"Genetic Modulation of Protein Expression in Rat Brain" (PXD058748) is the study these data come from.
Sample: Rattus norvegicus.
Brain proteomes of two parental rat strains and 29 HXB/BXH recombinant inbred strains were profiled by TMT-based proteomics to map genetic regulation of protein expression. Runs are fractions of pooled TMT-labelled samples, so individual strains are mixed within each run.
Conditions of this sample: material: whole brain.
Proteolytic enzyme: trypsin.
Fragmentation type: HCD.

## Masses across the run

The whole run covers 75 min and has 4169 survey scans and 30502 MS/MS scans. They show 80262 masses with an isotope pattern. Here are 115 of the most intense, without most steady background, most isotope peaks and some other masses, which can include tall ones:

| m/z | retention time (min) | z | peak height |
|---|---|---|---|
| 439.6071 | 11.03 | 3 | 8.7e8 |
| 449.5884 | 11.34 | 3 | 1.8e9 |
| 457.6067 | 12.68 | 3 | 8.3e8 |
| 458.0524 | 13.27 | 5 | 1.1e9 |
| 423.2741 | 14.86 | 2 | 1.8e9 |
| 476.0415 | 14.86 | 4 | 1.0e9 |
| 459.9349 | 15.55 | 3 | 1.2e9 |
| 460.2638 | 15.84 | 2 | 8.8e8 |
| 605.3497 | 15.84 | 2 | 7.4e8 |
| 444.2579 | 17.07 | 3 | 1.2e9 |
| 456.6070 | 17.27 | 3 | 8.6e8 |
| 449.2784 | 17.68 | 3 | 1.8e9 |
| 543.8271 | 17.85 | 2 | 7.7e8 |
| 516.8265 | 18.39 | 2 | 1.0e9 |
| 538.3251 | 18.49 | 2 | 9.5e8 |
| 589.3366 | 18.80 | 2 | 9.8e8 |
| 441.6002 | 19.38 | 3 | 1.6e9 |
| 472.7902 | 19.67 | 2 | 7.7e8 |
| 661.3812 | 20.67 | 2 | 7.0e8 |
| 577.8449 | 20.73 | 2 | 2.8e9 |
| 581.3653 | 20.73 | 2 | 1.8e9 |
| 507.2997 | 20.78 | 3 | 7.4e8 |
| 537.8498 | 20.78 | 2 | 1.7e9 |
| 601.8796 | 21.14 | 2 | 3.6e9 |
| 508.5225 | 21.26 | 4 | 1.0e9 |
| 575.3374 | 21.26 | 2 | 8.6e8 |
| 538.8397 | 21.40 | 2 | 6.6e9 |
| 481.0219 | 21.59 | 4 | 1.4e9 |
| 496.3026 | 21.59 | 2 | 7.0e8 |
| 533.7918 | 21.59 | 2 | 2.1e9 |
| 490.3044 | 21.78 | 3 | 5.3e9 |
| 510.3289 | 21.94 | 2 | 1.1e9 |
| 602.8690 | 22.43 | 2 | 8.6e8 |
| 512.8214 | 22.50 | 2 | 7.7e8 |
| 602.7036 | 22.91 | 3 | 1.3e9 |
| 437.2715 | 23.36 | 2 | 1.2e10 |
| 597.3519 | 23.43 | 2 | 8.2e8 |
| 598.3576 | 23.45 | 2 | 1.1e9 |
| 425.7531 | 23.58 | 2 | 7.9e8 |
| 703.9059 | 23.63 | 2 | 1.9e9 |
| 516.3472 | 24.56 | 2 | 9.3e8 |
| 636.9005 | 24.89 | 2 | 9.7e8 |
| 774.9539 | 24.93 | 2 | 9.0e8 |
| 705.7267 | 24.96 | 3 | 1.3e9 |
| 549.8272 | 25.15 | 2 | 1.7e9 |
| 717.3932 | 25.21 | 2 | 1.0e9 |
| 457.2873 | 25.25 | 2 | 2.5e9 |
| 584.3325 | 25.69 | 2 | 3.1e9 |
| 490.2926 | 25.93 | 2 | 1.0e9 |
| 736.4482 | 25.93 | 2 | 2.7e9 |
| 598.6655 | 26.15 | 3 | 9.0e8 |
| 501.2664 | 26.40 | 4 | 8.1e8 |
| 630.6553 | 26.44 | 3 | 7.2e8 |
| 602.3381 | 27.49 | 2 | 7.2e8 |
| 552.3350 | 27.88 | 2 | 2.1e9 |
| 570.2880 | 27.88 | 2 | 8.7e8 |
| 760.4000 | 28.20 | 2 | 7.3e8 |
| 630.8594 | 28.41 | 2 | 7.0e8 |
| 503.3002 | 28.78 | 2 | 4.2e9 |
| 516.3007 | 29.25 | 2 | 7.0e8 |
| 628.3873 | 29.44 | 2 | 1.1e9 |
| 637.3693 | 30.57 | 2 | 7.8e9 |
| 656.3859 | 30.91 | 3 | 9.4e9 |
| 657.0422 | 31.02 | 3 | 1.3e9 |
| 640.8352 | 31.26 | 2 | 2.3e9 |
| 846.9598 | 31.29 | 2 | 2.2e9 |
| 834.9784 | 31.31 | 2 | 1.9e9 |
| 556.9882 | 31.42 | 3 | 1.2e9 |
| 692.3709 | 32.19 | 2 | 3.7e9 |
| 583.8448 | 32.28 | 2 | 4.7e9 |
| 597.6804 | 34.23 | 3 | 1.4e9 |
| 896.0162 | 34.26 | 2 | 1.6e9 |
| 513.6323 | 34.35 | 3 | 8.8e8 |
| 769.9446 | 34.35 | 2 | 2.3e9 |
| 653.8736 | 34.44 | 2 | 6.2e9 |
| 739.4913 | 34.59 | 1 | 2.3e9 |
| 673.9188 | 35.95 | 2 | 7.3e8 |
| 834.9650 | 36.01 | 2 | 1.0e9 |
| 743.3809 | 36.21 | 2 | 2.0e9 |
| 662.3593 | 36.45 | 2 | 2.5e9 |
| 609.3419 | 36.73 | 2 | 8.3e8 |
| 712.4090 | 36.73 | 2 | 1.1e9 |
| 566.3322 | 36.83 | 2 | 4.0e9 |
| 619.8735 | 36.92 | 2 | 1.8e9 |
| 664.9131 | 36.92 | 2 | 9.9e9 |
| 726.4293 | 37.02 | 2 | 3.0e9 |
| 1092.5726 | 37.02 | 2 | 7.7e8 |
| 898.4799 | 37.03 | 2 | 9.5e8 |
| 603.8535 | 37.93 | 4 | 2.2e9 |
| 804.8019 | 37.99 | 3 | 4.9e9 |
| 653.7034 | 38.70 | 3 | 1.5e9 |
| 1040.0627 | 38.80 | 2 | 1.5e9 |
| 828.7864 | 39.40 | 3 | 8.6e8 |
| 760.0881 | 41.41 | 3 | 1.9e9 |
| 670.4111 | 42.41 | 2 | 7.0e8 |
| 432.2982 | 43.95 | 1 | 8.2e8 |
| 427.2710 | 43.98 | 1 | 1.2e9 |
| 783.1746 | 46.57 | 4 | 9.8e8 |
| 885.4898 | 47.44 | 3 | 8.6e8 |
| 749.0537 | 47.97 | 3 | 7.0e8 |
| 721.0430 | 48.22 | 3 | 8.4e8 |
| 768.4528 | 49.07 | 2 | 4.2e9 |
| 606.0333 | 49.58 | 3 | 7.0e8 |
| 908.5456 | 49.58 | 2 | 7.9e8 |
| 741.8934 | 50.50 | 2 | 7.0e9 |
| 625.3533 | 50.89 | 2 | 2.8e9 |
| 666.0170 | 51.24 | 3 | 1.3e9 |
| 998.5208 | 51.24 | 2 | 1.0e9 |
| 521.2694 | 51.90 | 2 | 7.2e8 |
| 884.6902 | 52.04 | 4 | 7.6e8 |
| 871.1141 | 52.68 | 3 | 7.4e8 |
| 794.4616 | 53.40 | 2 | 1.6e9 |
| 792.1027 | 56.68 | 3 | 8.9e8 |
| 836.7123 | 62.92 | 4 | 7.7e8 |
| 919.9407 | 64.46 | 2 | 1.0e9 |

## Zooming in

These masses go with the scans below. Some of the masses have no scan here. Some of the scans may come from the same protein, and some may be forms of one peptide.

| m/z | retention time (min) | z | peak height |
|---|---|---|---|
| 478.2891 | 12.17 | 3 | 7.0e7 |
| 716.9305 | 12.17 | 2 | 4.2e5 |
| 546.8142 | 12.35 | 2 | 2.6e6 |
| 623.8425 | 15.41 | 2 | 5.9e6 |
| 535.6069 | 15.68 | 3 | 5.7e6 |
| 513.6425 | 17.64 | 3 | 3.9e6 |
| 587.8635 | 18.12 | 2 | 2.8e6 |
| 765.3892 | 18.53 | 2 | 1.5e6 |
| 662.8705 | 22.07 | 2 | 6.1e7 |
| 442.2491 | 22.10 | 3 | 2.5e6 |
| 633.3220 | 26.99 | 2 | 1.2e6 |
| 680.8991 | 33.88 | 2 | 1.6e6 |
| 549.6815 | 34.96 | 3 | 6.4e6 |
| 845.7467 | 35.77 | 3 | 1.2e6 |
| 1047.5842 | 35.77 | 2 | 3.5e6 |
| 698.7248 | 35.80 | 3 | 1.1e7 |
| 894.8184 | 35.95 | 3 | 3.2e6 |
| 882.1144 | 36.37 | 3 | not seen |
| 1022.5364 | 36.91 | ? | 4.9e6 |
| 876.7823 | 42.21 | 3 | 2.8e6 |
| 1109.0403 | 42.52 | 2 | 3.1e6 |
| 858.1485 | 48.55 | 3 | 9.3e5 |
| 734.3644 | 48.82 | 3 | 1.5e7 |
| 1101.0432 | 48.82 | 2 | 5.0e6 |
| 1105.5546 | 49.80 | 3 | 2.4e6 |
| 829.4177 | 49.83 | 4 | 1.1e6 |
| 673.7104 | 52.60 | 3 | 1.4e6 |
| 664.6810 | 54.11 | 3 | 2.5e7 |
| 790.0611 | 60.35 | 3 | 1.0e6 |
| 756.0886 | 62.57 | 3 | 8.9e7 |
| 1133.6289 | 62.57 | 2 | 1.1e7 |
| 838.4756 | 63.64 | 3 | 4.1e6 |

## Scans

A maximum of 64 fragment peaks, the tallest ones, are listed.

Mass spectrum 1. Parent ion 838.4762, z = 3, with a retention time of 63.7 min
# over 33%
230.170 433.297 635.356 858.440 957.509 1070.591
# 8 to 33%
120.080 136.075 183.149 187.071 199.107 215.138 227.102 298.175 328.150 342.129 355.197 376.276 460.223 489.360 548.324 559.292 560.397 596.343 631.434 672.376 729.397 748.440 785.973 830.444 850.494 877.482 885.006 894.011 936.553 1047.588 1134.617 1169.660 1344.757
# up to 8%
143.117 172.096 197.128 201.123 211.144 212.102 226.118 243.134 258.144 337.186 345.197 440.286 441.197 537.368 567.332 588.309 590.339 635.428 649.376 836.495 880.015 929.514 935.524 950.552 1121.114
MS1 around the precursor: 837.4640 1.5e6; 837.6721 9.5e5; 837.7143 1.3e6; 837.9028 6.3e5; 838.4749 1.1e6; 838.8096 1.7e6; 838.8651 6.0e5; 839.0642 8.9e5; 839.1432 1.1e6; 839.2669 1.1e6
Assignments: b6 at 858.440 | b7 at 957.509 | y2 at 433.297 | whole tag at 230.170 | b8 at 1070.591 | y4 at 635.356 | y1 at 376.276 | b3 at 559.292 | b4 at 672.376 | b2 at 460.223 | int(PL-CO) at 183.149 | b5 at 729.397 | y3 at 548.324 | y6 at 877.482 | int(PLSG) at 355.197 | y5 at 748.440 | a6 at 830.444 | b9 at 1169.660 | y11 at 1344.757 | y8 at 1047.588 | y9 at 1134.617 | int(IE-CO) at 215.138 | int(GE) at 187.071 | int(PLS) at 298.175 | int(PL) at 211.144 | int(LS) at 201.123 | a7 at 929.514 | int(LSG) at 258.144 | int(VP) at 197.128 | b1 at 345.197 | int(IE) at 243.134
Suggested sequence: [TMT6plex]-DDVIGEVLVPLSGIELSDGK[TMT6plex]
Probability correct: 99%
From: Synaptotagmin-4 (Syt4, P50232)

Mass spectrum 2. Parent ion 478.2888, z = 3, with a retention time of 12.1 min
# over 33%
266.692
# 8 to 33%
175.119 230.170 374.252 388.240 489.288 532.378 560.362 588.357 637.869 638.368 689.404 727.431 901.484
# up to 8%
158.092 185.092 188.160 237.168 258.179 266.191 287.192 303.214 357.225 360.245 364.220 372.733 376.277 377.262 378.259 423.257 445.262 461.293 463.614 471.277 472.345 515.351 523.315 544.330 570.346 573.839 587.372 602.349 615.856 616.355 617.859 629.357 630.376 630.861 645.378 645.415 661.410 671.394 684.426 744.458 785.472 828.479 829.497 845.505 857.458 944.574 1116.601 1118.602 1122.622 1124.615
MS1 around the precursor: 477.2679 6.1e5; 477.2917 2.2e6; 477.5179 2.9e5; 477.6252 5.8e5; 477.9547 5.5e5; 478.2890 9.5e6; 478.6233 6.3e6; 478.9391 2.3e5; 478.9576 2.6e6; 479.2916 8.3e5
Assignments: y2++ at 266.692 | b3 at 489.288 | whole tag at 230.170 | b4 at 588.357 | b7 at 901.484 | y1 at 175.119 | b5 at 689.404 | a4 at 560.362 | b2 at 388.240 | y2 at 532.378 | y4-NH3 at 727.431 | a3 at 461.293 | b3-H2O at 471.277 | y2-NH3 at 515.351 | b4-H2O at 570.346 | y4 at 744.458 | y4-NH3++ at 364.220 | y4++ at 372.733 | b1 at 287.192 | y3-NH3 at 630.376 | y2-NH3++ at 258.179 | y5 at 845.505 | y1-NH3 at 158.092 | a5 at 661.410 | b5-H2O at 671.394 | a2 at 360.245 | y7++ at 523.315 | y5-NH3 at 828.479 | y8++ at 573.839 | y6 at 944.574 | y5++ at 423.257
Suggested sequence: [TMT6plex]-GTTVTPDK[TMT6plex]R
Probability correct: 99%
From: Proteasomal ubiquitin receptor ADRM1 (Adrm1, Q9JMB5)

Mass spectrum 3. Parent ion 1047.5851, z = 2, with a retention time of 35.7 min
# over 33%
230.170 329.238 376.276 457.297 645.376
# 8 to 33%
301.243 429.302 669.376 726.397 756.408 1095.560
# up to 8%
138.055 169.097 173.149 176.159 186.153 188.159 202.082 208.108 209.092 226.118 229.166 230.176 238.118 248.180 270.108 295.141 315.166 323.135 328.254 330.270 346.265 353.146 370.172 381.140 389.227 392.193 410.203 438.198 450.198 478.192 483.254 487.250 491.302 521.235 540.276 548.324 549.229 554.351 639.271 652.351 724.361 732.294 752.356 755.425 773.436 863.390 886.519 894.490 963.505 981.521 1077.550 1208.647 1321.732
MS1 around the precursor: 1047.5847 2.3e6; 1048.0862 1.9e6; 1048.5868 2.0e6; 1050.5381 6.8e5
Assignments: whole tag at 230.170 | y4 at 645.376 | b1 at 329.238 | b2 at 457.297 | y1 at 376.276 | b4 at 669.376 | a1 at 301.243 | b5 at 726.397 | b9 at 1095.560 | y5-NH3 at 756.408 | a2 at 429.302 | y2 at 491.302 | y3 at 548.324 | y5-H2O at 755.425 | int(PDG) at 270.108 | int(PDGPA) at 438.198 | int(SN) at 202.082 | b8 at 981.521 | int(PASNL) at 483.254 | int(QP) at 226.118 | b4-NH3 at 652.351 | y6 at 886.519 | int(PASN) at 370.172 | b10 at 1208.647 | b9-H2O at 1077.550 | b8-H2O at 963.505 | int(PA) at 169.097 | b7 at 894.490 | int(SNL) at 315.166 | b11 at 1321.732 | y5 at 773.436 | b3 at 554.351
Suggested sequence: [TMT6plex]-VQPDGPASNLLQPGDK[TMT6plex]
Probability correct: 99%
From: Leucine-rich repeat-containing protein 7 (Lrrc7, P70587)

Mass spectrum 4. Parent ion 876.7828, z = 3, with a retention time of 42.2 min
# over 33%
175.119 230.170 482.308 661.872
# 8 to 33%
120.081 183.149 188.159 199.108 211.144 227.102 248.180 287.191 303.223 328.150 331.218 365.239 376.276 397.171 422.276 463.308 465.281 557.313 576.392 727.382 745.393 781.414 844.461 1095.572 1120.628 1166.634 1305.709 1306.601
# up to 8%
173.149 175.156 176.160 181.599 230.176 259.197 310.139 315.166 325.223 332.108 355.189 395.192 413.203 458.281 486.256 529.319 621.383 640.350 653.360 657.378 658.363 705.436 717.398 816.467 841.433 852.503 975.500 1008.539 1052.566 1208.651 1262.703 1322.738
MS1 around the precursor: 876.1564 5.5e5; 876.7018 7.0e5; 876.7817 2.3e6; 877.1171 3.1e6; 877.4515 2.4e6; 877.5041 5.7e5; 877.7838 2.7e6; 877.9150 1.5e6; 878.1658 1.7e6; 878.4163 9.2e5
Assignments: whole tag at 230.170 | y11++ at 661.872 | y4 at 482.308 | y1 at 175.119 | b1 at 331.218 | a1 at 303.223 | int(PI-CO) at 183.149 | b5 at 745.393 | y9-NH3 at 1095.572 | y4-NH3 at 465.281 | int(PE) at 227.102 | b6 at 844.461 | int(PE-CO) at 199.108 | int(PET) at 328.150 | b3 at 557.313 | b5-H2O at 727.382 | y6-NH3 at 781.414 | y11-NH3 at 1305.709 | int(PI) at 211.144 | b10 at 1306.601 | b4 at 658.363 | y11-NH3++ at 653.360 | a6 at 816.467 | int(ISN) at 315.166 | a5 at 717.398 | a3 at 529.319 | y5-NH3 at 621.383 | b4-H2O at 640.350 | int(SED) at 332.108 | y8-NH3 at 1008.539 | y10-NH3 at 1208.651 | int(DPIS) at 413.203 | int(PET-H2O) at 310.139 | b7 at 975.500 | y11 at 1322.738
Suggested sequence: [TMT6plex]-TPETSVMSEDPISNLC[Carbamidomethyl]RPPLR
Probability correct: 90%
From: Torsin-1A-interacting protein 1 (Tor1aip1, Q5PQX1)

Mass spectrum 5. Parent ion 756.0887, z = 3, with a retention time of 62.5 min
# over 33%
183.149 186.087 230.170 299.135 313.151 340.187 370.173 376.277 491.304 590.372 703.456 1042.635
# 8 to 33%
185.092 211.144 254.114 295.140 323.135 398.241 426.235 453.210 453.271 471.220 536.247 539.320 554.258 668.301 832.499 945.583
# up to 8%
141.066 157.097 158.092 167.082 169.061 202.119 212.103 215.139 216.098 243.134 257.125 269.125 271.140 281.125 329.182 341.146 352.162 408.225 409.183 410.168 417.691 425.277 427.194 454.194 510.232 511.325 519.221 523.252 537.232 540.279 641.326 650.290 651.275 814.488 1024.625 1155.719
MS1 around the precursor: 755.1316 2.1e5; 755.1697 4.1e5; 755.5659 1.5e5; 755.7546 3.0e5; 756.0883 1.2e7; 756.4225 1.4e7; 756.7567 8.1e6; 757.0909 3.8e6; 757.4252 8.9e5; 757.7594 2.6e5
Assignments: y1 at 376.277 | y7 at 1042.635 | y2 at 491.304 | y3 at 590.372 | b4 at 370.173 | int(AN) at 186.087 | int(PLE) at 340.187 | int(LP-CO) at 183.149 | int(TNP) at 313.151 | b3 at 299.135 | y4 at 703.456 | whole tag at 230.170 | int(LP) at 211.144 | y5 at 832.499 | int(PSQL) at 426.235 | int(TNP-H2O) at 295.140 | b2 at 185.092 | int(LPLE) at 453.271 | b6-H2O at 554.258 | b5 at 471.220 | y6 at 945.583 | b7-H2O at 668.301 | b5-H2O at 453.210 | int(PSQLL) at 539.320 | y5-H2O at 814.488 | int(LE) at 243.134 | int(TN) at 216.098 | y8 at 1155.719 | int(LE-CO) at 215.139 | int(NP) at 212.103 | b5-NH3 at 454.194 | int(ANA) at 257.125 | int(NPSQ) at 427.194 | a2 at 157.097 | int(AN-CO) at 158.092 | b3-H2O at 281.125 | a3 at 271.140 | b4-H2O at 352.162 | y7-H2O at 1024.625 | int(SQL) at 329.182 | b2-H2O at 167.082
Suggested sequence: [Acetyl]-AANATTNPSQLLPLELVDK[TMT6plex]
Probability correct: 99%
From: LSM5 homolog, U6 small nuclear RNA associated (S. cerevisiae) (Predicted), isoform CRA_b (Lsm5_predicted, A6K114)

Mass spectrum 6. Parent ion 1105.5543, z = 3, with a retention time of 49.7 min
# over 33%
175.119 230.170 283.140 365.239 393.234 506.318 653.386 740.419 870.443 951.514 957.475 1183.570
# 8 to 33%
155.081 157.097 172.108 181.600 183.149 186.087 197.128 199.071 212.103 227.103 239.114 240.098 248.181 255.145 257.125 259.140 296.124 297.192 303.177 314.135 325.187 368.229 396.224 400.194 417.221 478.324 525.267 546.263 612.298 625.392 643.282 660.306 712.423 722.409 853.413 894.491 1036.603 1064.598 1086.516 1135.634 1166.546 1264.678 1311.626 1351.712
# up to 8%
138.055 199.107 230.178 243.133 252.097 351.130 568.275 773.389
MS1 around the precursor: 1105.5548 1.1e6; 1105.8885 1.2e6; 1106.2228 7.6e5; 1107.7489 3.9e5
Assignments: b4 at 740.419 | b1 at 393.234 | int(PGQ) at 283.140 | b3 at 653.386 | y10 at 1183.570 | b2 at 506.318 | whole tag at 230.170 | b7 at 951.514 | y7 at 870.443 | y8 at 957.475 | a1 at 365.239 | y1 at 175.119 | y3 at 417.221 | int(PLN) at 325.187 | a2 at 478.324 | int(PGQL) at 396.224 | b8 at 1064.598 | b4-H2O at 722.409 | int(ESP) at 314.135 | int(PGQLE) at 525.267 | b10 at 1264.678 | a3 at 625.392 | int(PGG) at 212.103 | a8 at 1036.603 | int(PE) at 227.103 | a4 at 712.423 | b9 at 1135.634 | y5 at 660.306 | y4 at 546.263 | int(PG) at 155.081 | y3-NH3 at 400.194 | b6 at 894.491 | int(ESP-H2O) at 296.124 | y2 at 303.177 | y10-NH3 at 1166.546 | b11 at 1351.712 | y7-NH3 at 853.413 | int(QQ) at 257.125 | y9 at 1086.516 | y5-NH3 at 643.282 | y11 at 1311.626 | int(GQ) at 186.087 | int(PLNEN) at 568.275 | int(PE-CO) at 199.107 | int(LE) at 243.133 | y6 at 773.389
Suggested sequence: [TMT6plex]-YIFSPGGLAESPGQLEQQPESPLNENQR
Probability correct: 99%
From: Tyrosine-protein kinase receptor TYRO3 (Tyro3, P55146)

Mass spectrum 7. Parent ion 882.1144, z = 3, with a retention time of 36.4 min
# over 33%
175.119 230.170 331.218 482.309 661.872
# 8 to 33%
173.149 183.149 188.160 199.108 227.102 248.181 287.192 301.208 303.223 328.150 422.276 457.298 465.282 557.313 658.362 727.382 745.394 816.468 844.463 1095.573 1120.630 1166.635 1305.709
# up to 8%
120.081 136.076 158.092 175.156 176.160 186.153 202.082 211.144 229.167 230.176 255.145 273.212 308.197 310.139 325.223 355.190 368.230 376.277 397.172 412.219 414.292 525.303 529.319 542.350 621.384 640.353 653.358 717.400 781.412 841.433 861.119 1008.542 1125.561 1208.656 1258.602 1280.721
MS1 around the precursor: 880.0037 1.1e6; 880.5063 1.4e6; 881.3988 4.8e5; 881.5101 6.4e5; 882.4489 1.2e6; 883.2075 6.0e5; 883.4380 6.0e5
Compared with scan 4, the neutral mass is about 15.99 Da heavier. Recurring here: that scan's b1, b3, b4, b5, b6, y1, y4 and y11++.
Assignments: whole tag at 230.170 | y11++ at 661.872 | b1 at 331.218 | y1 at 175.119 | y4 at 482.309 | int(PI-CO) at 183.149 | a1 at 303.223 | y9-NH3 at 1095.573 | y4-NH3 at 465.282 | b5 at 745.394 | int(PE) at 227.102 | b6 at 844.463 | y11-NH3 at 1305.709 | int(PET) at 328.150 | a6 at 816.468 | b3 at 557.313 | b5-H2O at 727.382 | int(PE-CO) at 199.108 | b4 at 658.362 | b10-CH4SO at 1258.602 | y8-NH3 at 1008.542 | int(PISN) at 412.219 | int(PI) at 211.144 | y11-NH3++ at 653.358 | int(PISNL) at 525.303 | y10-NH3 at 1208.656 | y1-NH3 at 158.092 | a5 at 717.400 | y6-NH3 at 781.412 | int(PET-H2O) at 310.139 | y3-NH3 at 368.230 | y5-NH3 at 621.384 | b4-H2O at 640.353 | a3 at 529.319 | int(PPL) at 308.197 | int(SN) at 202.082
Suggested sequence: [TMT6plex]-TPETSVM[Oxidation]SEDPISNLC[Carbamidomethyl]RPPLR
Probability correct: 90%
From: Torsin-1A-interacting protein 1 (Tor1aip1, Q5PQX1)

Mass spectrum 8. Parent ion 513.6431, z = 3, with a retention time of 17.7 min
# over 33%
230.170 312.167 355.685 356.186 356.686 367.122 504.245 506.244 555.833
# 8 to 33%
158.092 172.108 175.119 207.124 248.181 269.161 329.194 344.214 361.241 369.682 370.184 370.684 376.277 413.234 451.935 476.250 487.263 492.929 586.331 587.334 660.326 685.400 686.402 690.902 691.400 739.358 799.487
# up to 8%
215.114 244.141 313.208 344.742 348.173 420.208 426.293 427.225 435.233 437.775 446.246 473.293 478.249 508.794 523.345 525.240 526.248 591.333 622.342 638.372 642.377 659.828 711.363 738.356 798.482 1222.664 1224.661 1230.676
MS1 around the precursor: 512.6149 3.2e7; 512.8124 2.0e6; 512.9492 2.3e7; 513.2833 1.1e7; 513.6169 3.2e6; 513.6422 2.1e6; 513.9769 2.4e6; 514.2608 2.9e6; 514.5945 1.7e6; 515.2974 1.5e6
Assignments: nothing assigned
Suggested sequence: unassigned
Part of the spectrum fits: [TMT6plex]-NC[Carbamidomethyl]PHIVVGTPGR, charge 3, m/z 512.61; its peaks: y1 at 175.119 | y3 at 329.194 | y5 at 487.263 | b2 at 504.245 | y6 at 586.331 | y7 at 685.400 | b4 at 738.356 | y8 at 798.482

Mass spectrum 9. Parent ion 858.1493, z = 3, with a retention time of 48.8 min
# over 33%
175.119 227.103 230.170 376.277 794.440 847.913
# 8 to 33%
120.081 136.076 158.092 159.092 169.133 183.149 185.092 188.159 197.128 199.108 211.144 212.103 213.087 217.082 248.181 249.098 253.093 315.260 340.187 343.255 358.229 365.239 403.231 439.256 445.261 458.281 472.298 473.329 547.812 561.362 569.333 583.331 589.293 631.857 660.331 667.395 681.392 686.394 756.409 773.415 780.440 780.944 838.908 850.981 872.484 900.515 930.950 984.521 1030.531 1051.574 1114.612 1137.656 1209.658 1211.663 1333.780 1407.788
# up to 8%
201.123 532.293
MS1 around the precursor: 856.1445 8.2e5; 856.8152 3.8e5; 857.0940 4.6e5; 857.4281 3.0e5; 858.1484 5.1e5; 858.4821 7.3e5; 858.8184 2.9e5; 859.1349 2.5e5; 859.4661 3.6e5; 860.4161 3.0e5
Assignments: whole tag at 230.170 | y1 at 175.119 | b14++ at 794.440 | y11 at 1211.663 | b12++ at 681.392 | b15++ at 850.981 | int(PEL) at 340.187 | b10++ at 583.331 | y6 at 660.331 | b11++ at 631.857 | y8 at 872.484 | y7 at 773.415 | b16++ at 900.515 | y1-NH3 at 158.092 | b1 at 343.255 | int(VPEL) at 439.256 | b9++ at 547.812 | int(GPG) at 212.103 | a1 at 315.260 | y10 at 1114.612 | b2 at 472.298 | y3 at 403.231 | y13 at 1407.788 | y5 at 589.293
Suggested sequence: [TMT6plex]-LETRPGPGGAPVPELVIAGELDR
Probability correct: 99%
From: Protocadherin-16 (Dchs1, D4ACX8)

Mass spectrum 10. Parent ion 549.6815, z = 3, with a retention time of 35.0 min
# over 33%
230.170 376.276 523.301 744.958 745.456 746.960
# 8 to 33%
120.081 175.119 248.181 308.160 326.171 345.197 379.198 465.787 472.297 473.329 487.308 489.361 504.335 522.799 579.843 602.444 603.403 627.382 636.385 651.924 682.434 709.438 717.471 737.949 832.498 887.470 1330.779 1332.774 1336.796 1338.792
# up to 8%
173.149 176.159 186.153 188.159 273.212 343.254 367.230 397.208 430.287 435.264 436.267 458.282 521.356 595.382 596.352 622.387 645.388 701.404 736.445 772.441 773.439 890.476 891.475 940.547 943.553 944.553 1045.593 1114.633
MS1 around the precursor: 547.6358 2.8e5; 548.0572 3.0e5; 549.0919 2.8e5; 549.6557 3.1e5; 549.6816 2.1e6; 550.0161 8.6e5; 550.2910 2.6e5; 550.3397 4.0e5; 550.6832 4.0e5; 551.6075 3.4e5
Assignments: b5++ at 523.301 | whole tag at 230.170 | y1 at 376.276 | b4++ at 465.787 | y3 at 602.444 | y7++ at 651.924 | b1 at 345.197 | b6++ at 579.843 | y4 at 717.471 | y2 at 489.361 | b7++ at 636.385 | b7-H2O++ at 627.382 | y5 at 832.498 | b5 at 1045.593 | y6++ at 595.382 | b2 at 458.282 | a2 at 430.287 | int(LK[TMT6plex]DD) at 701.404
Suggested sequence: [TMT6plex]-DLK[TMT6plex]DDLIK[TMT6plex]
Probability correct: 99%
From: CDK2-associated and cullin domain-containing protein 1 (Cacul1, Q5XI53)

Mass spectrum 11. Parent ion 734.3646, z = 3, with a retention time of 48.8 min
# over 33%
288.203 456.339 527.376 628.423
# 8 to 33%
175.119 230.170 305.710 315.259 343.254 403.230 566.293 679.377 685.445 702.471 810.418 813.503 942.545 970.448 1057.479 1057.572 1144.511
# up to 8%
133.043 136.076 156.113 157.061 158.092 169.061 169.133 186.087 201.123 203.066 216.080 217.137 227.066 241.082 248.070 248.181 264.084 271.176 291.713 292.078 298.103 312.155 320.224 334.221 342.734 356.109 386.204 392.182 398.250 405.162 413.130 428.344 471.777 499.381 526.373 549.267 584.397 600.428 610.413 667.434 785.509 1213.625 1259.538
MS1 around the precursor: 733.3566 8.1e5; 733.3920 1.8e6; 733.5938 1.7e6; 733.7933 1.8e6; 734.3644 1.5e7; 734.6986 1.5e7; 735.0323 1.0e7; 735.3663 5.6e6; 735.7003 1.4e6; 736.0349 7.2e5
Assignments: y2 at 288.203 | b3 at 527.376 | b2 at 456.339 | b4 at 628.423 | b1 at 343.254 | y1 at 175.119 | b6 at 813.503 | b5 at 685.445 | y5 at 679.377 | y6 at 810.418 | whole tag at 230.170 | y4 at 566.293 | y7 at 970.448 | y8 at 1057.479 | y9 at 1144.511 | b8 at 1057.572 | y3 at 403.230 | b7 at 942.545 | a1 at 315.259 | y2-NH3 at 271.176 | y10 at 1259.538 | a6 at 785.509 | b4-H2O at 610.413 | int(GQ) at 186.087 | int(C[Carbamidomethyl]M) at 292.078 | imm. C(cam) at 133.043 | b5-H2O at 667.434 | y1-NH3 at 158.092 | a3 at 499.381 | a4 at 600.428 | imm. Y at 136.076 | int(SC[Carbamidomethyl]) at 248.070 | int(LYD) at 392.182 | a2 at 428.344 | int(C[Carbamidomethyl]ML) at 405.162 | b10-H2O at 1213.625 | int(C[Carbamidomethyl]M-CO) at 264.084 | y4-NH3 at 549.267 | y3-NH3 at 386.204 | int(DS) at 203.066
Suggested sequence: [TMT6plex]-LLATGQEDSSC[Carbamidomethyl]MLYDIR
Probability correct: 99%
From: WD repeat domain 47 (Wdr47, G3V9M3)

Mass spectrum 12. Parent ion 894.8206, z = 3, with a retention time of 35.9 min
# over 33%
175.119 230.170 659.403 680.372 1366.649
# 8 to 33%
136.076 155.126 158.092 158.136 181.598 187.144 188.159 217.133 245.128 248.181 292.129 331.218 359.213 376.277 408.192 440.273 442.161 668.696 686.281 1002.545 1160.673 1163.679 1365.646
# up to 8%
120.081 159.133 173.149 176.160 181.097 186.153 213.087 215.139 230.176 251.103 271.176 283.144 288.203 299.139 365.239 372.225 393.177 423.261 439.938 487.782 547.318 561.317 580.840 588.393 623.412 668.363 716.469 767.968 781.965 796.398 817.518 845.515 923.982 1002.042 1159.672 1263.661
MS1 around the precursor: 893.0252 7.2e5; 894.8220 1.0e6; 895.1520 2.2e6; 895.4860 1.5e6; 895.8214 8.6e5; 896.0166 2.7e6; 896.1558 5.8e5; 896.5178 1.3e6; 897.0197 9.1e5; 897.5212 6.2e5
Assignments: whole tag at 230.170 | y5 at 680.372 | b5++ at 659.403 | y1 at 175.119 | imm. Y at 136.076 | y10 at 1365.646 | b10++ iso1 at 1002.545 | y1-NH3 at 158.092 | b1 at 359.213 | int(PFY) at 408.192 | int(PFYYD) at 686.281 | int(YYD) at 442.161 | a1 at 331.218 | b2 at 716.469 | y2 at 288.203 | y2-NH3 at 271.176 | imm. F at 120.081 | b10++ at 1002.042 | a3 at 817.518 | int(YQT) at 393.177 | b3 at 845.515 | b3++ at 423.261 | y3-NH3 at 372.225
Suggested sequence: [TMT6plex]-EK[TMT6plex]EK[TMT6plex]DPFYYDYQTLR
Probability correct: 99%
From: FXYD domain-containing ion transport regulator 6 (Fxyd6, Q91XV6)

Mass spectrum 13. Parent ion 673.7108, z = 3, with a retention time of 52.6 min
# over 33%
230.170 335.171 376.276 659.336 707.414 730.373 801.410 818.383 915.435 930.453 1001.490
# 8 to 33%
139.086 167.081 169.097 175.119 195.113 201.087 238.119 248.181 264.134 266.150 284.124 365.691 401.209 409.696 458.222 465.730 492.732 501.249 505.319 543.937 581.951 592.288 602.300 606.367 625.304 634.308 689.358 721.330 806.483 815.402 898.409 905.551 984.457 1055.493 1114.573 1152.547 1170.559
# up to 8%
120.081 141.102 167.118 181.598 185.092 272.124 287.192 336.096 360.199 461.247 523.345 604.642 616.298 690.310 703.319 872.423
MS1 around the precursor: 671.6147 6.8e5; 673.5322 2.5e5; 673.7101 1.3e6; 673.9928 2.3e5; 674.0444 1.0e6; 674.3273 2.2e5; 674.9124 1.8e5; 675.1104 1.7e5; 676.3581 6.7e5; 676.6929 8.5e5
Assignments: b8 at 1001.490 | b5 at 730.373 | b7 at 930.453 | y1 at 376.276 | y4 at 707.414 | b6 at 801.410 | whole tag at 230.170 | b4 at 659.336 | y3 at 606.367 | y2 at 505.319 | y5 at 806.483 | b9 at 1114.573 | y6 at 905.551 | int(EAA) at 272.124 | b1 at 287.192
Suggested sequence: [TMT6plex]-GWGEAAEALVVTTEK[TMT6plex]
Probability correct: 99%
From: Sidekick cell adhesion molecule 2 (Sdk2, A0A0G2K999)

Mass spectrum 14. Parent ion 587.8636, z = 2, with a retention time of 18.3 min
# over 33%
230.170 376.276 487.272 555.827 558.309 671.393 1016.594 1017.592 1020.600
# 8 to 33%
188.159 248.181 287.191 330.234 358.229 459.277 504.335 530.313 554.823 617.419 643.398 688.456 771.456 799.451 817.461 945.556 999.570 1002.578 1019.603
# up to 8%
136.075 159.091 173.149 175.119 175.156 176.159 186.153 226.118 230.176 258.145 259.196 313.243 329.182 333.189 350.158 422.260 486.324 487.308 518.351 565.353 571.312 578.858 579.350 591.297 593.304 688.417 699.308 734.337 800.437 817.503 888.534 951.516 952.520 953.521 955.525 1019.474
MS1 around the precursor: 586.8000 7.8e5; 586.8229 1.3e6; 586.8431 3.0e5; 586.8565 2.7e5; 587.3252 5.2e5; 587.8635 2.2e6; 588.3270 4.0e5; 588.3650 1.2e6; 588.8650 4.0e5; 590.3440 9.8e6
Assignments: whole tag at 230.170 | b4 at 558.309 | b3 at 487.272 | y1 at 376.276 | b5 at 671.393 | y2 at 504.335 | b6 at 799.451 | y4 at 688.456 | b2 at 358.229 | y3 at 617.419 | b1 at 287.191 | a2 at 330.234 | a5 at 643.398 | a3 at 459.277 | a4 at 530.313 | a6 at 771.456 | y6 at 888.534 | a1 at 259.196 | y2-NH3 at 487.308 | y5 at 817.503 | precursor-H2O++ at 578.858 | precursor-NH3++ at 579.350 | y2-H2O at 486.324
Suggested sequence: [TMT6plex]-GAEALQK[TMT6plex]
Probability correct: 99%
From: Plasma membrane calcium-transporting ATPase 3 (Atp2b3, Q64568)

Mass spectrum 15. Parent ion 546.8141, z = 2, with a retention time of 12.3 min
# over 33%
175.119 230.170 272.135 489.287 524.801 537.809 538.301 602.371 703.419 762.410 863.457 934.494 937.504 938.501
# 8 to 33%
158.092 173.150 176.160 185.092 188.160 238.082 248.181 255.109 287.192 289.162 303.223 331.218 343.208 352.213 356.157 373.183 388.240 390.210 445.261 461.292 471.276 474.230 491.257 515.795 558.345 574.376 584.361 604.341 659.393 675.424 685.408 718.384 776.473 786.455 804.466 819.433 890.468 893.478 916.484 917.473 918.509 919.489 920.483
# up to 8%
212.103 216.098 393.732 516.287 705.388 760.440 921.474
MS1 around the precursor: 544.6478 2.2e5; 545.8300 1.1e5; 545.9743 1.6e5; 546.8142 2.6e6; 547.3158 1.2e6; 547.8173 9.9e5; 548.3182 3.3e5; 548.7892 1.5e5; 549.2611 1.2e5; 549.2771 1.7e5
Assignments: b3 at 489.287 | b4 at 602.371 | y1 at 175.119 | whole tag at 230.170 | b5 at 703.419 | y7 at 762.410 | precursor-H2O++ at 537.809 | precursor-NH3++ at 538.301 | y2-NH3 at 272.135 | a4 at 574.376 | b5-H2O at 685.408 | b1 at 331.218 | y1-NH3 at 158.092 | a1 at 303.223 | b6 at 804.466 | b2 at 388.240 | a3 at 461.292 | y5 at 604.341 | b6-H2O at 786.455 | y4 at 491.257 | y3-NH3 at 373.183 | b3-H2O at 471.276 | a5 at 675.424 | y2 at 289.162 | b7 at 918.509 | y3 at 390.210 | b4-H2O at 584.361 | y4-NH3 at 474.230 | a6 at 776.473 | y6 at 705.388 | int(TN) at 216.098
Suggested sequence: [TMT6plex]-TGTLTTNR
Probability correct: 99%
From: Plasma membrane calcium-transporting ATPase 3 (Atp2b3, Q64568) (or a close relative)

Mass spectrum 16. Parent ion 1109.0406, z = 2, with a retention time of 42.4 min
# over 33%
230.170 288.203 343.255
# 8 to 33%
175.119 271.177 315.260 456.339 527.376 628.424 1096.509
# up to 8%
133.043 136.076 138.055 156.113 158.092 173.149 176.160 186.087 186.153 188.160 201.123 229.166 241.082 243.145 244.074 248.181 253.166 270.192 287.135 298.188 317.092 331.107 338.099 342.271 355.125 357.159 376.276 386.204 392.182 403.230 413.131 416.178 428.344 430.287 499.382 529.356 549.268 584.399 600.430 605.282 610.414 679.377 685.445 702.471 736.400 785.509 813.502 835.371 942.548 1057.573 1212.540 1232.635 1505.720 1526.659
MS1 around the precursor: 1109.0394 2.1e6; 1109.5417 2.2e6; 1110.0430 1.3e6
Compared with scan 11, this peptide measures about 15.99 Da heavier. Recurring here: that scan's b5, b6, b7, b8, y1, y2, y3 and y5.
Assignments: y2 at 288.203 | whole tag at 230.170 | b1 at 343.255 | y1 at 175.119 | a1 at 315.260 | b2 at 456.339 | b3 at 527.376 | b4 at 628.424 | y2-NH3 at 271.177 | y9-CH4SO at 1096.509 | a2 at 428.344 | y1-NH3 at 158.092 | b5 at 685.445 | imm. Y at 136.076 | b8 at 1057.573 | b6 at 813.502 | b7 at 942.548 | int(LYD) at 392.182 | int(GQ) at 186.087 | y5 at 679.377 | y3 at 403.230 | a4 at 600.430 | a6 at 785.509 | y2-H2O at 270.192 | y3-NH3 at 386.204 | int(TGQ) at 287.135 | a3 at 499.382 | y4-NH3 at 549.268 | b4-H2O at 610.414 | imm. C(cam) at 133.043 | int(TGQE) at 416.178
Suggested sequence: [TMT6plex]-LLATGQEDSSC[Carbamidomethyl]M[Oxidation]LYDIR
Probability correct: 99%
From: WD repeat domain 47 (Wdr47, G3V9M3)

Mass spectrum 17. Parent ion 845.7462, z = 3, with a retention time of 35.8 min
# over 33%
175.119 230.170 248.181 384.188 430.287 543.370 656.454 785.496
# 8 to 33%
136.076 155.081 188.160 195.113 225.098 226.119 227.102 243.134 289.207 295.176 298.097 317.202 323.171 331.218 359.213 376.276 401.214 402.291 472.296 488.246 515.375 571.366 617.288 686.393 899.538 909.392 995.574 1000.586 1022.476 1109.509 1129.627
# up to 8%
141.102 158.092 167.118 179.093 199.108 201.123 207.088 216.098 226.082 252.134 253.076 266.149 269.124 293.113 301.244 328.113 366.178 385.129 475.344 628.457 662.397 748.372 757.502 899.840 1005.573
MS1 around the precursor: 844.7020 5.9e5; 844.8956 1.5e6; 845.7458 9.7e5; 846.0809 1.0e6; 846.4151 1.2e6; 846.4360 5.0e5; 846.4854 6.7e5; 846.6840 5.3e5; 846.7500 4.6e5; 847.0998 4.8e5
Assignments: whole tag at 230.170 | b3 at 543.370 | b2 at 430.287 | y1 at 175.119 | b4 at 656.454 | b5 at 785.496 | y3-NH3 at 384.188 | y9 at 1109.509 | y4 at 488.246 | b1 at 317.202 | b6 at 899.538 | y7 at 909.392 | y5 at 617.288 | a3 at 515.375 | a2 at 402.291 | b8 at 1129.627 | y3 at 401.214 | imm. Y at 136.076 | int(PE) at 227.102 | y8 at 1022.476 | int(C[Carbamidomethyl]H) at 298.097 | int(HS) at 225.098 | int(LE) at 243.134 | b7 at 1000.586 | a1 at 289.207 | int(PE-CO) at 199.108 | int(HS-H2O) at 207.088 | y1-NH3 at 158.092 | int(NT) at 216.098 | int(YE) at 293.113 | a5 at 757.502 | int(C[Carbamidomethyl]HS) at 385.129 | int(SI) at 201.123 | a4 at 628.457 | b11-H2O++ at 748.372
Suggested sequence: [TMT6plex]-SLLLENTEC[Carbamidomethyl]HSIYEESPER
Probability correct: 99%
From: WD repeat domain 47 (Wdr47, G3V9M3)

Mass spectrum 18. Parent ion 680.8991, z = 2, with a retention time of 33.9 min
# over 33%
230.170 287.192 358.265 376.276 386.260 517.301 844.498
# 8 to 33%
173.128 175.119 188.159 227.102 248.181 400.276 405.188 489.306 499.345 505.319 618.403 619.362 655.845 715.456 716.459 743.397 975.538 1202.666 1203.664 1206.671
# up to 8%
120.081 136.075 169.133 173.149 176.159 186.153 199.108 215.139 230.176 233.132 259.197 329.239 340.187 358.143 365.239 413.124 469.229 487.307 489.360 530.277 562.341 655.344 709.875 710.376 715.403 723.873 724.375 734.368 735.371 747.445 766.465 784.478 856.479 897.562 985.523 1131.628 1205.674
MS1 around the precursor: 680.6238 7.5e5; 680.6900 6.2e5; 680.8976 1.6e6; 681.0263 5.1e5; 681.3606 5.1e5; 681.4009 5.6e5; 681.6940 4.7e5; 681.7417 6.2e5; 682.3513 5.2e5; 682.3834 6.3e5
Assignments: whole tag at 230.170 | b2 at 386.260 | y1 at 376.276 | y5 at 844.498 | b3 at 517.301 | a2 at 358.265 | b1 at 287.192 | b5 at 743.397 | y3 at 618.403 | y2 at 505.319 | a3 at 489.306 | y6 at 975.538 | int(PE) at 227.102 | b7 at 985.523 | int(PEL) at 340.187 | a1 at 259.197 | int(PE-CO) at 199.108 | a5 at 715.403 | y2-H2O at 487.307 | int(PELE) at 469.229 | b6 at 856.479 | int(MPE) at 358.143 | y4 at 747.445
Suggested sequence: [TMT6plex]-GVMPELEK[TMT6plex]
Probability correct: 99%
From: Solute carrier family 22 member 23 (Slc22a23, Q9QZG1)

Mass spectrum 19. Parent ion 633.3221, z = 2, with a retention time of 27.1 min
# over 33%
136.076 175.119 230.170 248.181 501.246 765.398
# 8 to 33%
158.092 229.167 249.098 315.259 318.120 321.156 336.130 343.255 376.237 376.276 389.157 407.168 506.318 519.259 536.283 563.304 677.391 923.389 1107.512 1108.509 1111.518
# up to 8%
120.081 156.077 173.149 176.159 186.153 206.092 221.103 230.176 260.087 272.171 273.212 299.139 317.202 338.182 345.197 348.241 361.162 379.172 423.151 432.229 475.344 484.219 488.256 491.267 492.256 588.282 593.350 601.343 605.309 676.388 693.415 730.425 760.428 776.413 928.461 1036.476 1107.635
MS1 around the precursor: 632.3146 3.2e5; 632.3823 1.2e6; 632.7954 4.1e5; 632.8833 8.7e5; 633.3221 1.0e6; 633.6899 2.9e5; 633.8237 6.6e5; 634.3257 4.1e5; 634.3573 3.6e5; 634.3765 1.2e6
Assignments: whole tag at 230.170 | b5 at 765.398 | imm. Y at 136.076 | y3 at 501.246 | y1 at 175.119 | b1 at 343.255 | y7 at 923.389 | y2-NH3 at 321.156 | a1 at 315.259 | b2 at 506.318 | y1-NH3 at 158.092 | b3 at 593.350 | b6 at 928.461 | int(YSGD) at 423.151 | y2 at 338.182 | int(SGD) at 260.087 | y3-NH3 at 484.219
Suggested sequence: [TMT6plex]-IYSGDYYR
Probability correct: 85%
Not ruled out: [TMT6plex]-LYSGDYYR (prob. 10%)
These differ only by I and L, which have the same mass.
From: Tyrosine-protein kinase receptor TYRO3 (Tyro3, P55146) (or a close relative)

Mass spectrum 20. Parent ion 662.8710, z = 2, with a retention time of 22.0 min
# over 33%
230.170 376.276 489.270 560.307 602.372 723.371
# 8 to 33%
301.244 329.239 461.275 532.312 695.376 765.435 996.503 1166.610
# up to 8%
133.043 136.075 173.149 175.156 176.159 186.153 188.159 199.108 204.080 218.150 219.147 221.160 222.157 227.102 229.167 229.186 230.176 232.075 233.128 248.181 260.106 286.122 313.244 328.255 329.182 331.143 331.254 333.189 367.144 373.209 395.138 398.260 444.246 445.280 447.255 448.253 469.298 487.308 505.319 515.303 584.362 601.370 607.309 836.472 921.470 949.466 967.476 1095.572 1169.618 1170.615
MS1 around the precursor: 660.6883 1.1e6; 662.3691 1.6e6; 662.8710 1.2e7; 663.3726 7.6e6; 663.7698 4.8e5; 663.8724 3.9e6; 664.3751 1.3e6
Assignments: whole tag at 230.170 | y3 at 602.372 | b3 at 560.307 | b2 at 489.270 | y1 at 376.276 | b4 at 723.371 | a1 at 301.244 | b1 at 329.239 | a3 at 532.312 | a4 at 695.376 | y4 at 765.435 | y6 at 996.503 | a2 at 461.275 | y2 at 505.319 | int(C[Carbamidomethyl]A) at 232.075 | y5 at 836.472 | int(C[Carbamidomethyl]A-CO) at 204.080 | int(C[Carbamidomethyl]AY) at 395.138 | b6 at 949.466 | imm. Y at 136.075 | y3-H2O at 584.362 | a6 at 921.470 | int(PE) at 227.102 | imm. C(cam) at 133.043 | y2-H2O at 487.308 | int(PE-CO) at 199.108
Suggested sequence: [TMT6plex]-VC[Carbamidomethyl]AYPEK[TMT6plex]
Probability correct: 99%
From: WD repeat domain 47 (Wdr47, G3V9M3)

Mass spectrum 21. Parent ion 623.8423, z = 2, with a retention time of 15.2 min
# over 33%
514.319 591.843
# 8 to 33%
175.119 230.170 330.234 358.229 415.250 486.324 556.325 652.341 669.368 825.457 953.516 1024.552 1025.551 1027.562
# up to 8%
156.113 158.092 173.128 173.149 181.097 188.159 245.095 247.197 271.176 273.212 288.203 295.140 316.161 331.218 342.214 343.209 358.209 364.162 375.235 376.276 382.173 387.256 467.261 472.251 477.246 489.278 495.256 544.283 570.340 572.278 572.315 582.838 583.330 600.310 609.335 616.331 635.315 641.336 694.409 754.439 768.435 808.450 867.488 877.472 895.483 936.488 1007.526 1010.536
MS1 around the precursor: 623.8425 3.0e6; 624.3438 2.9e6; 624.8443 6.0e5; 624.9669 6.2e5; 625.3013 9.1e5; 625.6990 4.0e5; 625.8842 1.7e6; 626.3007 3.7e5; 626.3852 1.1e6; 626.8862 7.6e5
Assignments: precursor-CH4SO++ at 591.843 | b3 at 514.319 | a3 at 486.324 | b2 at 415.250 | whole tag at 230.170 | y6-CH4SO at 669.368 | y1 at 175.119 | y8-CH4SO at 825.457 | b1 at 358.229 | a1 at 330.234 | b5-CH4SO at 694.409 | b7-CH4SO at 895.483 | y1-NH3 at 158.092 | y4 at 489.278 | b6-CH4SO at 808.450 | y4-NH3 at 472.251 | y2-NH3 at 271.176 | y2 at 288.203 | y3 at 375.235 | y7-CH4SO at 768.435 | y3-NH3 at 358.209 | a2 at 387.256 | y5-CH4SO at 572.315
Suggested sequence: [TMT6plex]-QGVPM[Oxidation]NSLR
Probability correct: 99%
From: Small ubiquitin-related modifier 1 (Sumo1, Q5I0H3)

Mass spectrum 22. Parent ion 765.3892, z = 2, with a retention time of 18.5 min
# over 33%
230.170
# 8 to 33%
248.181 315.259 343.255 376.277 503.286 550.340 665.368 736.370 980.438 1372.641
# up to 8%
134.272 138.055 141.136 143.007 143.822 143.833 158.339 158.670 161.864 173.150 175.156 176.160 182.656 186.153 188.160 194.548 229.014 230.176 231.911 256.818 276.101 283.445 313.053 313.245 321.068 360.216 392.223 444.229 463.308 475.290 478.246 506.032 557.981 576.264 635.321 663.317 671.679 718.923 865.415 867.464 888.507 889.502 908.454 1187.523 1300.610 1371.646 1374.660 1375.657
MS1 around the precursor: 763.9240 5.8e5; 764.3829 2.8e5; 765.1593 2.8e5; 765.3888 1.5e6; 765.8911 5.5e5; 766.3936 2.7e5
Assignments: whole tag at 230.170 | y3 at 550.340 | b6 at 980.438 | b1 at 343.255 | y1 at 376.277 | a1 at 315.259 | b2 at 503.286 | y4 at 665.368 | a2 at 475.290 | a3 at 635.321 | b3 at 663.317 | y2 at 463.308 | y6 at 867.464 | y8 at 1187.523 | b5 at 865.415
Suggested sequence: [TMT6plex]-LC[Carbamidomethyl]C[Carbamidomethyl]TTDSSK[TMT6plex]
Probability correct: 99%
From: Phosphodiesterase (Pde8b, A0A8I5ZTX5)

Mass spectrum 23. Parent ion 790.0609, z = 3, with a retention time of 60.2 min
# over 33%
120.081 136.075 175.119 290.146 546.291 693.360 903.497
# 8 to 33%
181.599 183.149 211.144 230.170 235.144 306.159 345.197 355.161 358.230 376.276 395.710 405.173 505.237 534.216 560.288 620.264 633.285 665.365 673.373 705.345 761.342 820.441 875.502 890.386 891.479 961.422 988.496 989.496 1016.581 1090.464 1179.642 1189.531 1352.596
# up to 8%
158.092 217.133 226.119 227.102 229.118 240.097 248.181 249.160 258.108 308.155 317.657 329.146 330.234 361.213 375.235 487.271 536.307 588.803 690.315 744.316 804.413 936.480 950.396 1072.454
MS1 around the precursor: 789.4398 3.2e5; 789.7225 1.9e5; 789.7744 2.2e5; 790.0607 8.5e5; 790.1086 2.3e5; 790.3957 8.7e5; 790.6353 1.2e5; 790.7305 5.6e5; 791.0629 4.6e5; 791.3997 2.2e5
Assignments: b4 at 693.360 | b6 at 903.497 | imm. Y at 136.075 | imm. F at 120.081 | y1 at 175.119 | y2 at 290.146 | b3 at 546.291 | whole tag at 230.170 | b7 at 1016.581 | int(PL-CO) at 183.149 | a4 at 665.365 | a6 at 875.502 | y9 at 1090.464 | y8 at 961.422 | b1 at 358.230 | int(PL) at 211.144 | y3 at 405.173 | y11 at 1352.596 | y7 at 890.386 | b8 at 1179.642 | y10 at 1189.531 | y5 at 633.285 | y4 at 534.216 | y6 at 761.342 | int(EQ) at 258.108 | int(EQ-H2O) at 240.097 | y1-NH3 at 158.092 | int(VE) at 229.118 | y6-NH3 at 744.316 | y9-H2O at 1072.454 | a1 at 330.234 | int(AEQ) at 329.146
Suggested sequence: [TMT6plex]-QMGFPLIYVEAEQVEDDR
Probability correct: 99%
From: Aminopeptidase (Npepps, F1M9V7)

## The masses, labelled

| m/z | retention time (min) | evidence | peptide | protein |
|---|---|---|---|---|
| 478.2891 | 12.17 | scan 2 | [TMT6plex]-GTTVTPDK[TMT6plex]R | Adrm1 |
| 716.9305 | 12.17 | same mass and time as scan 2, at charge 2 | [TMT6plex]-GTTVTPDK[TMT6plex]R | Adrm1 |
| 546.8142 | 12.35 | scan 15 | [TMT6plex]-TGTLTTNR | Atp2b3 (or a close relative) |
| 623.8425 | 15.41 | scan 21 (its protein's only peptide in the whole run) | [TMT6plex]-QGVPM[Oxidation]NSLR | Sumo1 (rests on one peptide) |
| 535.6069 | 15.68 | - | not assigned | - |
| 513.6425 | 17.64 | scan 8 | not assigned | - |
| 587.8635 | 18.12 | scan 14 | [TMT6plex]-GAEALQK[TMT6plex] | Atp2b3 |
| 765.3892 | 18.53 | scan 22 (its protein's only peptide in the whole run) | [TMT6plex]-LC[Carbamidomethyl]C[Carbamidomethyl]TTDSSK[TMT6plex] | Pde8b (rests on one peptide) |
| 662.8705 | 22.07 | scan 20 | [TMT6plex]-VC[Carbamidomethyl]AYPEK[TMT6plex] | Wdr47 |
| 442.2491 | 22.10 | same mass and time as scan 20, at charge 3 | [TMT6plex]-VC[Carbamidomethyl]AYPEK[TMT6plex] | Wdr47 |
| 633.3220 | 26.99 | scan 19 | [TMT6plex]-IYSGDYYR | Tyro3 (or a close relative) |
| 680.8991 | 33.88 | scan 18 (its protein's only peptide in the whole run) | [TMT6plex]-GVMPELEK[TMT6plex] | Slc22a23 (rests on one peptide) |
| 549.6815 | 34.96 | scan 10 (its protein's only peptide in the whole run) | [TMT6plex]-DLK[TMT6plex]DDLIK[TMT6plex] | Cacul1 (rests on one peptide) |
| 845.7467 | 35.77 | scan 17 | [TMT6plex]-SLLLENTEC[Carbamidomethyl]HSIYEESPER | Wdr47 |
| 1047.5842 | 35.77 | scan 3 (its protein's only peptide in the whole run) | [TMT6plex]-VQPDGPASNLLQPGDK[TMT6plex] | Lrrc7 (rests on one peptide) |
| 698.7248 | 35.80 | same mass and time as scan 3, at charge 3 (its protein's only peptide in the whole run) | [TMT6plex]-VQPDGPASNLLQPGDK[TMT6plex] | Lrrc7 (rests on one peptide) |
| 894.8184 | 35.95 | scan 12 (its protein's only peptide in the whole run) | [TMT6plex]-EK[TMT6plex]EK[TMT6plex]DPFYYDYQTLR | Fxyd6 (rests on one peptide) |
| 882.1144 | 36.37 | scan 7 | [TMT6plex]-TPETSVM[Oxidation]SEDPISNLC[Carbamidomethyl]RPPLR | Tor1aip1 |
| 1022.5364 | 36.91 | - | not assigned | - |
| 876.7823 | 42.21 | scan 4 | [TMT6plex]-TPETSVMSEDPISNLC[Carbamidomethyl]RPPLR | Tor1aip1 |
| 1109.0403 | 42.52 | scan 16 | [TMT6plex]-LLATGQEDSSC[Carbamidomethyl]M[Oxidation]LYDIR | Wdr47 |
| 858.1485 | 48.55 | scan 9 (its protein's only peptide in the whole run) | [TMT6plex]-LETRPGPGGAPVPELVIAGELDR | Dchs1 (rests on one peptide) |
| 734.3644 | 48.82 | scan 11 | [TMT6plex]-LLATGQEDSSC[Carbamidomethyl]MLYDIR | Wdr47 |
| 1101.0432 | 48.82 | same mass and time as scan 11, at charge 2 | [TMT6plex]-LLATGQEDSSC[Carbamidomethyl]MLYDIR | Wdr47 |
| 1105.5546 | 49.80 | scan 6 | [TMT6plex]-YIFSPGGLAESPGQLEQQPESPLNENQR | Tyro3 |
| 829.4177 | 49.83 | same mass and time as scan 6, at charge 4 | [TMT6plex]-YIFSPGGLAESPGQLEQQPESPLNENQR | Tyro3 |
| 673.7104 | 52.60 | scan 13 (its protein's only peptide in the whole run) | [TMT6plex]-GWGEAAEALVVTTEK[TMT6plex] | Sdk2 (rests on one peptide) |
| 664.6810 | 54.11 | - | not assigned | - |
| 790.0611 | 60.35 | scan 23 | [TMT6plex]-QMGFPLIYVEAEQVEDDR | Npepps |
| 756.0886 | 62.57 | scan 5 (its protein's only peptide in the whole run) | [Acetyl]-AANATTNPSQLLPLELVDK[TMT6plex] | LSM5 homolog, U6 small nuclear RNA associated (S. cerevisiae) (Predicted), isoform CRA_b (A6K114) (rests on one peptide) |
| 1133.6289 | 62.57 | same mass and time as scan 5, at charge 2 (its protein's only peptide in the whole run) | [Acetyl]-AANATTNPSQLLPLELVDK[TMT6plex] | LSM5 homolog, U6 small nuclear RNA associated (S. cerevisiae) (Predicted), isoform CRA_b (A6K114) (rests on one peptide) |
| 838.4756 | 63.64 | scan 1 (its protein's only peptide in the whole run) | [TMT6plex]-DDVIGEVLVPLSGIELSDGK[TMT6plex] | Syt4 (rests on one peptide) |

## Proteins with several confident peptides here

- Scans 6 and 19: 2 peptides of Tyrosine-protein kinase receptor TYRO3 (Tyro3, P55146). These scans cover residues 670-677 and 839-866 of its 880 residues. 1 of the peptides could also come from a close relative.
- Scans 11, 16, 17 and 20: 3 peptides of WD repeat domain 47 (Wdr47, G3V9M3). These scans cover residues 366-384, 641-647 and 823-839 of its 928 residues.
- Scans 14 and 15: 2 peptides of Plasma membrane calcium-transporting ATPase 3 (Atp2b3, Q64568). These scans cover residues 42-48 and 475-482 of its 1258 residues. 1 of the peptides could also come from a close relative.